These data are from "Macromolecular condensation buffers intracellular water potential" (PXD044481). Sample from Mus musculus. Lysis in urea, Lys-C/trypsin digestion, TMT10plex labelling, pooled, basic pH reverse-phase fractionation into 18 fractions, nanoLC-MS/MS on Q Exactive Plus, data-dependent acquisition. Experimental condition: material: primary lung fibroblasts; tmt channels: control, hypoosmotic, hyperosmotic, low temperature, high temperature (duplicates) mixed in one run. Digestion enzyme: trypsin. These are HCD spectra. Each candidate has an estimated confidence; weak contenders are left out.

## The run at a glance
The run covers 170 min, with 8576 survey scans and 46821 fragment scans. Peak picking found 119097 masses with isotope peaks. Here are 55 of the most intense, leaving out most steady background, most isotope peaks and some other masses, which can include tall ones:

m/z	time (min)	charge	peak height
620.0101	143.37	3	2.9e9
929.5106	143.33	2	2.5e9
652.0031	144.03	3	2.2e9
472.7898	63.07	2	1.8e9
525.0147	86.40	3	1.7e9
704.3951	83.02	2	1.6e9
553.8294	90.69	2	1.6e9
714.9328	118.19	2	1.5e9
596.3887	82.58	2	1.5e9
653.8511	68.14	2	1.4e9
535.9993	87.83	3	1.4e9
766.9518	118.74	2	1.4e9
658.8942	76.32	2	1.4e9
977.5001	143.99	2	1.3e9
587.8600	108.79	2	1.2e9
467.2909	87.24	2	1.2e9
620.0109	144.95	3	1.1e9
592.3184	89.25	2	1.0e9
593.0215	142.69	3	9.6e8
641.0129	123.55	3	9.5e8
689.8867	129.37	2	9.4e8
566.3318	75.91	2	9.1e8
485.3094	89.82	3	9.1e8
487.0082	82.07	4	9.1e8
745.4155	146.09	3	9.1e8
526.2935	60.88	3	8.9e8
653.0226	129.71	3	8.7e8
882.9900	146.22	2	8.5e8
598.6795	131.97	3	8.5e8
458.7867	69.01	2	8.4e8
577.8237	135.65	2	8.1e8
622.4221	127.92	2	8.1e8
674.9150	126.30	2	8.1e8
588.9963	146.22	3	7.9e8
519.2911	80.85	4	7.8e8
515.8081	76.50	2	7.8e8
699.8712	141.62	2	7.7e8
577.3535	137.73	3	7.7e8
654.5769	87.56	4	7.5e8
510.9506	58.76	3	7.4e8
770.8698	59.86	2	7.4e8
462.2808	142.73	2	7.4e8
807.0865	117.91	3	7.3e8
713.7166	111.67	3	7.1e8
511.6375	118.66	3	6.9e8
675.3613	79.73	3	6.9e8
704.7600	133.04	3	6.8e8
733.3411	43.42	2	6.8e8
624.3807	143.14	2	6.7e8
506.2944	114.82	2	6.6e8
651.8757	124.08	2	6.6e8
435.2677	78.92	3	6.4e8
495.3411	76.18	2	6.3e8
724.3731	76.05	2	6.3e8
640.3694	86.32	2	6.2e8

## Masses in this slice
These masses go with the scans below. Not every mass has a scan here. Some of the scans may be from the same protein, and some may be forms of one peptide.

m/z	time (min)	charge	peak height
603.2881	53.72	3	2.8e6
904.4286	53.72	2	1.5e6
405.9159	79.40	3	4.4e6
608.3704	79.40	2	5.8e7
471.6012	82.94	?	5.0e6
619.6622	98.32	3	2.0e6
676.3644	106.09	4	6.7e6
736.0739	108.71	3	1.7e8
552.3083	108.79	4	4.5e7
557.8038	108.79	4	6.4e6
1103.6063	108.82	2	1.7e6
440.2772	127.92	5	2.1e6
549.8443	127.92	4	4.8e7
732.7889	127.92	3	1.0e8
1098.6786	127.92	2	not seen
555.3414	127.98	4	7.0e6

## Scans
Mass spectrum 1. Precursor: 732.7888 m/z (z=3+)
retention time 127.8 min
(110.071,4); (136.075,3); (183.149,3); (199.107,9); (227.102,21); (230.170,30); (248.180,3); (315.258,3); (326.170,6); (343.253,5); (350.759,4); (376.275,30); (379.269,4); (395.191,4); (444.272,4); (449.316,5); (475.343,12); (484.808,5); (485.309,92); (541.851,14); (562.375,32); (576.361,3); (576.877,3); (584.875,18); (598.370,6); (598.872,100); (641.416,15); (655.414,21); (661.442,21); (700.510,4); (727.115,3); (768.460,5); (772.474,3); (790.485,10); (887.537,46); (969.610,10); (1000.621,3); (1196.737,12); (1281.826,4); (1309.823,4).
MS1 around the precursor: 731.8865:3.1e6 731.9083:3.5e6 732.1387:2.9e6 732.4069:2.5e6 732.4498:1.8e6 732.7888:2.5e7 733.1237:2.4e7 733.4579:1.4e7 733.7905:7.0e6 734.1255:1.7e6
Ranking:
- [+229.1629]-LK[+229.1629]GPDINLPEVSVK[+229.1629] [secure]
Interpreted peaks: 199.107 [internal PE-CO], 227.102 [internal PE], 230.170 [cleaved tag], 315.258 [a1], 326.170 [internal PDI], 343.253 [b1], 350.759 [b2++], 376.275 [y1], 379.269 [b3++], 444.272 [y6++], 475.343 [y2], 485.309 [b5++], 541.851 [b6++], 562.375 [y3], 598.872 [b7++], 655.414 [b8++], 661.442 [y4], 700.510 [b2], 727.115 [parent-NH3+++], 768.460 [b10++], 772.474 [y5-H2O], 790.485 [y5], 887.537 [y6], 969.610 [b5], 1000.621 [y7], 1196.737 [b7], 1281.826 [a8], 1309.823 [b8]

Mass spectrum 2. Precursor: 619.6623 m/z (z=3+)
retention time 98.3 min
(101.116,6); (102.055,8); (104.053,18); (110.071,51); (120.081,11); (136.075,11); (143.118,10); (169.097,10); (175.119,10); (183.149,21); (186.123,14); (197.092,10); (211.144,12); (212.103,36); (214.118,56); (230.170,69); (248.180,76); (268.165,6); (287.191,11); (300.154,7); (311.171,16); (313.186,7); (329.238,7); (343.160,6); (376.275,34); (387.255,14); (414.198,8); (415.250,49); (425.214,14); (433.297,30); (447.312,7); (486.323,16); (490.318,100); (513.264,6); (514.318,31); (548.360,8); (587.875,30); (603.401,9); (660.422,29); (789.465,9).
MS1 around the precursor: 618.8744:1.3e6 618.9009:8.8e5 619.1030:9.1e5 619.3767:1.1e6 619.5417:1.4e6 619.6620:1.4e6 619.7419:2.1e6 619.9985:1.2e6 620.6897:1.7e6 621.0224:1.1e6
Ranking:
- VNVEAPNVNMEGLGGK[+229.1629] [secure]
Interpreted peaks: 102.055 [imm E], 104.053 [imm M], 186.123 [a2], 197.092 [b2-NH3], 214.118 [b2], 230.170 [cleaved tag], 300.154 [internal VEA], 311.171 [internal PNV], 313.186 [b3], 343.160 [internal NVE], 376.275 [y1], 414.198 [internal NVEA], 425.214 [internal PNVN], 433.297 [y2], 490.318 [y3], 513.264 [b5], 603.401 [y4], 660.422 [y5], 789.465 [y6]

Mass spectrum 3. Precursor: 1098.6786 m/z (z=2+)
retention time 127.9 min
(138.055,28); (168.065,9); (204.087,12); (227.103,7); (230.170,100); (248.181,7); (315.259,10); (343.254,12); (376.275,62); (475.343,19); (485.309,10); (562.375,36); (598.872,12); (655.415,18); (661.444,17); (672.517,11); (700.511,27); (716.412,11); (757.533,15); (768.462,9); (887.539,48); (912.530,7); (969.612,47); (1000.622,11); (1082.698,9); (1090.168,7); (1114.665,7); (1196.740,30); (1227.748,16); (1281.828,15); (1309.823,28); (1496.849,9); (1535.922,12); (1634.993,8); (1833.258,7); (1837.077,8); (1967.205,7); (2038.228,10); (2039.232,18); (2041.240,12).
The same neutral mass as scan 1, at another charge and at about the same time. Shared peaks include that scan's b8++, b10++, y1, y2, y3, y4, y6 and y7.
Ranking:
- [+229.1629]-LK[+229.1629]GPDINLPEVSVK[+229.1629] [secure]
Interpreted peaks: 227.103 [internal PE], 230.170 [cleaved tag], 315.259 [a1], 343.254 [b1], 376.275 [y1], 475.343 [y2], 562.375 [y3], 598.872 [b7++], 655.415 [b8++], 661.444 [y4], 672.517 [a2], 700.511 [b2], 757.533 [b3], 768.462 [b10++], 887.539 [y6], 969.612 [b5], 1000.622 [y7], 1082.698 [b6], 1090.168 [parent-NH3++], 1114.665 [y8], 1196.740 [b7], 1227.748 [y9], 1281.828 [a8], 1309.823 [b8], 1496.849 [y12], 1535.922 [b10], 1634.993 [b11], 1837.077 [y13-NH3]

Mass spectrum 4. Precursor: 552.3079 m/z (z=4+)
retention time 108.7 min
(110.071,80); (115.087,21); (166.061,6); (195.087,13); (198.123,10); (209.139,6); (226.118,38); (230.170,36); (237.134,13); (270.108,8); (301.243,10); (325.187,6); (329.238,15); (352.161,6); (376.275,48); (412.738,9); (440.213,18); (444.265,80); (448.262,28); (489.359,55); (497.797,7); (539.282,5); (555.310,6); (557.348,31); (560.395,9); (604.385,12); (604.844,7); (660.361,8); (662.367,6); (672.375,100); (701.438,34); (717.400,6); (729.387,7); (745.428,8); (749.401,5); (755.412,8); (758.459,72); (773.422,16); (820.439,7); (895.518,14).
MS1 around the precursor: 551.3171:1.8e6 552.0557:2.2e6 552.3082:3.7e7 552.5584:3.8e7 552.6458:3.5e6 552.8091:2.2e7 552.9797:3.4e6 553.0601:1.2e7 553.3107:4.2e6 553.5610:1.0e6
Ranking:
- [+229.1629]-VDIDTPQVDVHGPDLK[+229.1629] [secure]
Interpreted peaks: 110.071 [imm H], 195.087 [internal HG], 198.123 [internal PQ-CO], 209.139 [internal VH-CO], 226.118 [internal PQ], 230.170 [cleaved tag], 237.134 [internal VH], 270.108 [internal GPD], 301.243 [a1], 325.187 [internal PQV], 329.238 [b1], 352.161 [internal DVH], 376.275 [y1], 440.213 [internal PQVD], 444.265 [b2], 448.262 [y6++], 489.359 [y2], 497.797 [y7++], 539.282 [internal PQVDV], 555.310 [y8++], 557.348 [b3], 604.385 [y3], 604.844 [y9++], 660.361 [y10-NH3++], 672.375 [b4], 701.438 [y4], 717.400 [y11++], 745.428 [a5], 755.412 [b5-H2O], 758.459 [y5], 773.422 [b5], 895.518 [y6]

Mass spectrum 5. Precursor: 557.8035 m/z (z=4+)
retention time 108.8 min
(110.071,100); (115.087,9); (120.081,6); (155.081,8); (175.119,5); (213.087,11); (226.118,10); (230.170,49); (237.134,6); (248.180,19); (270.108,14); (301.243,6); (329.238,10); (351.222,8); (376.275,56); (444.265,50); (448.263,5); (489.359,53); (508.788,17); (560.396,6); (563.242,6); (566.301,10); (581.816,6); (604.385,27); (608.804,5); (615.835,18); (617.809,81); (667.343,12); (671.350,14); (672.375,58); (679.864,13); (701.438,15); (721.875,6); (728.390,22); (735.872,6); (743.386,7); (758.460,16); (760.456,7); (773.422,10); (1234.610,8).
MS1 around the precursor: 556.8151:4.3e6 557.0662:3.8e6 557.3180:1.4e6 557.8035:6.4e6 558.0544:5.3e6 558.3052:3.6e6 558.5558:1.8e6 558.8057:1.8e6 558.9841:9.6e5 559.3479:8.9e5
Compared with scan 4, this peptide measures about 21.98 Da heavier. Recurring here: that scan's b4, b5, y1, y2, y3, y4, y5 and y6++. Shifted by that mass, divided by the ion's charge: that scan's y8++ to 566.301, y9++ to 615.835, y11++ to 728.390.
Ranking:
- [+229.1629]-VDIDTPQVDVHGPDLK[+229.1629] + a sodium ion in place of a proton (+21.982 Da) (site open) [probable]
Interpreted peaks: 110.071 [imm H], 155.081 [internal GP], 213.087 [internal PD], 226.118 [internal PQ], 230.170 [cleaved tag], 237.134 [internal VH], 270.108 [internal GPD], 301.243 [a1], 329.238 [b1], 351.222 [y4++], 376.275 [y1], 444.265 [b2], 448.263 [y6++], 489.359 [y2], 566.301 [y8++], 604.385 [y3], 615.835 [y9++], 671.350 [y10-NH3++], 672.375 [b4], 679.864 [y10++], 701.438 [y4], 728.390 [y11++], 735.872 [b11++], 758.460 [y5], 773.422 [b5], 1234.610 [b9]

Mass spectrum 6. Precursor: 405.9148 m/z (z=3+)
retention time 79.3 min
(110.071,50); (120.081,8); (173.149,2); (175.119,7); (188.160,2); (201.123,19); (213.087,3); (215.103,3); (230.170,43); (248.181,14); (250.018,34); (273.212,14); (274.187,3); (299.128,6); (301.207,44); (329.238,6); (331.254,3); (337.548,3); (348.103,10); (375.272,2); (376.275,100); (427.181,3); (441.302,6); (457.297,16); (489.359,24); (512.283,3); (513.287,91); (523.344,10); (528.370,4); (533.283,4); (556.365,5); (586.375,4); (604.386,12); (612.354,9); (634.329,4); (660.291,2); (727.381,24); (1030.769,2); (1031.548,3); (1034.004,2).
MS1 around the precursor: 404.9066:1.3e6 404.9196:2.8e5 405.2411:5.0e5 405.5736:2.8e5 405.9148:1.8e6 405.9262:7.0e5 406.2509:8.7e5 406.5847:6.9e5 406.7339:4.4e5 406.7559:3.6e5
Ranking:
- [+229.1629]-APDVDIK[+229.1629] [probable]
Interpreted peaks: 213.087 [internal PD], 215.103 [internal DV], 230.170 [cleaved tag], 273.212 [a1], 301.207 [b1], 376.275 [y1], 427.181 [internal PDVD], 489.359 [y2], 513.287 [b3], 586.375 [y3-H2O], 604.386 [y3], 612.354 [b4], 727.381 [b5]

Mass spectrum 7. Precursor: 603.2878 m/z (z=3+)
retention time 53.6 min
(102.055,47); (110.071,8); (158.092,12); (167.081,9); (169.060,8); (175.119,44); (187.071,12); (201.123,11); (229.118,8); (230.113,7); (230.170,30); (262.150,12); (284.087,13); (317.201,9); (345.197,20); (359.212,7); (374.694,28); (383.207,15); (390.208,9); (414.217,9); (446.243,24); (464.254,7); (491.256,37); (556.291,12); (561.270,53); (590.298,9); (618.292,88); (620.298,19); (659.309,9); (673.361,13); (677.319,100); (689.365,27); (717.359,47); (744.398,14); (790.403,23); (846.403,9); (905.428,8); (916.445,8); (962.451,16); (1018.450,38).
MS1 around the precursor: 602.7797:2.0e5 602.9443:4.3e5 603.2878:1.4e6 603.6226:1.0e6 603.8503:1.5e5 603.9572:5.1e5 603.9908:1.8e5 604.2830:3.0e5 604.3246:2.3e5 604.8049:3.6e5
Ranking:
- [+229.1629]-SEDGVEGDLGETQSR [secure]
Interpreted peaks: 102.055 [imm E], 158.092 [y1-NH3], 169.060 [internal EG-H2O], 175.119 [y1], 187.071 [internal EG], 201.123 [internal VE-CO], 229.118 [internal VE], 230.113 [internal TQ], 230.170 [cleaved tag], 262.150 [y2], 317.201 [b1], 390.208 [y3], 446.243 [b2], 491.256 [y4], 561.270 [b3], 590.298 [a4], 618.292 [b4], 620.298 [y5], 659.309 [y6-H2O], 677.319 [y6], 689.365 [a5], 717.359 [b5], 790.403 [y7], 846.403 [b6], 905.428 [y8], 962.451 [y9], 1018.450 [b8]

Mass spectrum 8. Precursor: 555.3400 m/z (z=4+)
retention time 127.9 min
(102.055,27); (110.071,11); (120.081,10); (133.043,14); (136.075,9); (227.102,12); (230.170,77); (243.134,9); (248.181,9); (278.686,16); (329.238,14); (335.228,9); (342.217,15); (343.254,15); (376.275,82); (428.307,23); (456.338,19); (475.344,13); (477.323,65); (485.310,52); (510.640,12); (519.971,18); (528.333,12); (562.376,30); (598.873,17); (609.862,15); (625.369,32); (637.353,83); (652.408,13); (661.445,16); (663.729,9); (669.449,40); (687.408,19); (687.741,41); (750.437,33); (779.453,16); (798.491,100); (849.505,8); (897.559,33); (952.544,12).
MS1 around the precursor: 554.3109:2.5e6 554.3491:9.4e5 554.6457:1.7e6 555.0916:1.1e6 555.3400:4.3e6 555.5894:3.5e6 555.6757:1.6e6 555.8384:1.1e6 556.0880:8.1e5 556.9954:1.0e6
Compared with scan 1, the neutral mass is about 21.99 Da heavier. Recurring here: that scan's b1, b5++, b7++, y1, y2, y3 and y4. Moved by the same mass, divided by the ion's charge: that scan's b10++ to 779.453.
Ranking:
- [+229.1629]-LK[+229.1629]GPDINLPEVSVK[+229.1629] plus a sodium ion in place of a proton (+21.982 Da), site not determined [probable]
Interpreted peaks: 230.170 [cleaved tag], 343.254 [b1], 376.275 [y1], 475.344 [y2], 485.310 [b5++], 562.376 [y3], 598.873 [b7++], 625.369 [y9++], 661.445 [y4], 779.453 [b10++]

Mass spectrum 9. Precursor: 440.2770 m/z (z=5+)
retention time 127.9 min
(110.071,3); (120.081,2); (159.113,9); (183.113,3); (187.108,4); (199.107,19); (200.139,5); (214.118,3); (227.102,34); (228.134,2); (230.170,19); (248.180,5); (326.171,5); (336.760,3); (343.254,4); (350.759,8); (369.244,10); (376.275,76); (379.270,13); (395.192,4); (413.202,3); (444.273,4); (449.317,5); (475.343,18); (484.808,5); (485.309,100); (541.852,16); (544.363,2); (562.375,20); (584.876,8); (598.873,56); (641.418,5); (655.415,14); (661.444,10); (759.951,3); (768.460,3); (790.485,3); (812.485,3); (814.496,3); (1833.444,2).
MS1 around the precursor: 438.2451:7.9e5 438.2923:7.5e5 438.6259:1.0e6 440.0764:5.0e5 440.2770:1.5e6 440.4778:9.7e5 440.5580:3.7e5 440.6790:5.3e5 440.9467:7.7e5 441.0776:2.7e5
Ranking:
- [+229.1629]-LK[+229.1629]GPDINLPEVSVK[+229.1629] with an M+1 precursor [secure]
Interpreted peaks: 159.113 [internal VS-CO], 187.108 [internal VS], 199.107 [internal PE-CO], 200.139 [internal IN-CO], 227.102 [internal PE], 228.134 [internal IN], 230.170 [cleaved tag], 326.171 [internal PDI], 343.254 [b1], 350.759 [b2++], 376.275 [y1], 379.270 [b3++], 413.202 [internal PEVS], 444.273 [y6++], 475.343 [y2], 485.309 [b5++], 541.852 [b6++], 544.363 [y3-H2O], 562.375 [y3], 598.873 [b7++], 655.415 [b8++], 661.444 [y4], 759.951 [b10-NH3++], 768.460 [b10++], 790.485 [y5]

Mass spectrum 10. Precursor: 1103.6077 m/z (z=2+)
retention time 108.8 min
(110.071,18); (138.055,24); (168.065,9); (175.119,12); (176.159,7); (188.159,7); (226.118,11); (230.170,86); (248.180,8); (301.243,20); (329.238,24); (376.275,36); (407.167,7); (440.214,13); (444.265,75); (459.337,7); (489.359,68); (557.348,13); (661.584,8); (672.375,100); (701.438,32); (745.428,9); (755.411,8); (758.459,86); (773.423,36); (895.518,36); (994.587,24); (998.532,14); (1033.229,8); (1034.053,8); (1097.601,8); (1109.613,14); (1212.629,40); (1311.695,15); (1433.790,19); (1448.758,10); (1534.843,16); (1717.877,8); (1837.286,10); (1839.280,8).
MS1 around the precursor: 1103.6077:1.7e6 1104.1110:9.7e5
Same neutral mass as scan 4, in a different charge state and at about the same time. Shared peaks include scan 4's b3, b4, b5, y1, y2, y4, y5 and y6.
Ranking:
- [+229.1629]-VDIDTPQVDVHGPDLK[+229.1629] [secure]
Interpreted peaks: 110.071 [imm H], 226.118 [internal PQ], 230.170 [cleaved tag], 301.243 [a1], 329.238 [b1], 376.275 [y1], 407.167 [internal HGPD], 440.214 [internal PQVD], 444.265 [b2], 489.359 [y2], 557.348 [b3], 672.375 [b4], 701.438 [y4], 745.428 [a5], 755.411 [b5-H2O], 758.459 [y5], 773.423 [b5], 895.518 [y6], 994.587 [y7], 998.532 [b7], 1097.601 [b8], 1109.613 [y8], 1212.629 [b9], 1311.695 [b10], 1433.790 [y11], 1448.758 [b11], 1534.843 [y12]

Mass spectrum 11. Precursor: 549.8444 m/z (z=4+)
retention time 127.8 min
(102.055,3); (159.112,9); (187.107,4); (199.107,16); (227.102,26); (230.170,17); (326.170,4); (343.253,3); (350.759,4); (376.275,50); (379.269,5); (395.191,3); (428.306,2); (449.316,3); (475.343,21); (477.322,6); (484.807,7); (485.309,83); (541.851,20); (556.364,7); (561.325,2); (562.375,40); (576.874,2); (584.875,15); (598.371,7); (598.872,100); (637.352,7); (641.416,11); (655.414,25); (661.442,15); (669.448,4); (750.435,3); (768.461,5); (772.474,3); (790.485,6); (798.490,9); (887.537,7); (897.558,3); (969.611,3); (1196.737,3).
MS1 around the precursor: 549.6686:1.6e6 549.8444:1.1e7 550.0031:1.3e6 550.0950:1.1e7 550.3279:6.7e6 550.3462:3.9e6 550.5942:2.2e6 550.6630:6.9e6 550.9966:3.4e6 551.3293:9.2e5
The same neutral mass as scan 1, in a different charge state and at about the same time. The peaks in common include that scan's b8++, b10++, y1, y2, y3, y4, y5 and y6.
Ranking:
- [+229.1629]-LK[+229.1629]GPDINLPEVSVK[+229.1629] [secure]
Interpreted peaks: 102.055 [imm E], 159.112 [internal VS-CO], 187.107 [internal VS], 199.107 [internal PE-CO], 227.102 [internal PE], 230.170 [cleaved tag], 326.170 [internal PDI], 343.253 [b1], 350.759 [b2++], 376.275 [y1], 379.269 [b3++], 475.343 [y2], 485.309 [b5++], 541.851 [b6++], 562.375 [y3], 598.872 [b7++], 655.414 [b8++], 661.442 [y4], 768.461 [b10++], 772.474 [y5-H2O], 790.485 [y5], 887.537 [y6], 969.611 [b5], 1196.737 [b7]
Likely interfering peptide: [+229.1629]-VVQLEVLC[+57.0215]TK[+229.1629] (3+), giving 428.306 [b2], 477.322 [y2], 556.364 [b3], 637.352 [y3], 669.448 [b4], 750.435 [y4], 798.490 [b5], 897.558 [b6]

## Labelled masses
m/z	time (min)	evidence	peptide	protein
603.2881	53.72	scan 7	[+229.1629]-SEDGVEGDLGETQSR	Ahnak
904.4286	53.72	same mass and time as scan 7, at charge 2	[+229.1629]-SEDGVEGDLGETQSR	Ahnak
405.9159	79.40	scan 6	[+229.1629]-APDVDIK[+229.1629]	Ahnak
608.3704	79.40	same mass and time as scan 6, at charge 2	[+229.1629]-APDVDIK[+229.1629]	Ahnak
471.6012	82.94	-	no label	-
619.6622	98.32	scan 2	VNVEAPNVNMEGLGGK[+229.1629]	Ahnak
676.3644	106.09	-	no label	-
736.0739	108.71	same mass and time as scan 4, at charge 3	[+229.1629]-VDIDTPQVDVHGPDLK[+229.1629]	Ahnak
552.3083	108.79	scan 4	[+229.1629]-VDIDTPQVDVHGPDLK[+229.1629]	Ahnak
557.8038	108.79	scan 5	[+229.1629]-VDIDTPQVDVHGPDLK[+229.1629] with a sodium ion in place of a proton (+21.982 Da); the site is not settled	Ahnak
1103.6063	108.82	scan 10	[+229.1629]-VDIDTPQVDVHGPDLK[+229.1629]	Ahnak
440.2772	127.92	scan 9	[+229.1629]-LK[+229.1629]GPDINLPEVSVK[+229.1629] with an M+1 precursor	Ahnak
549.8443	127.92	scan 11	[+229.1629]-LK[+229.1629]GPDINLPEVSVK[+229.1629]	Ahnak
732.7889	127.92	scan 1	[+229.1629]-LK[+229.1629]GPDINLPEVSVK[+229.1629]	Ahnak
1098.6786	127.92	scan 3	[+229.1629]-LK[+229.1629]GPDINLPEVSVK[+229.1629]	Ahnak
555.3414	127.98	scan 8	[+229.1629]-LK[+229.1629]GPDINLPEVSVK[+229.1629] plus a sodium ion in place of a proton (+21.982 Da), site not determined	Ahnak

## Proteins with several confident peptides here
- Scans 1, 2, 3, 4, 5, 6, 7, 8, 9, 10 and 11: 5 peptides of AHNAK nucleoprotein (Ahnak, E9Q616). These scans cover residues 136-150, 665-694, 732-747 and 1097-1103 of its 5656 residues.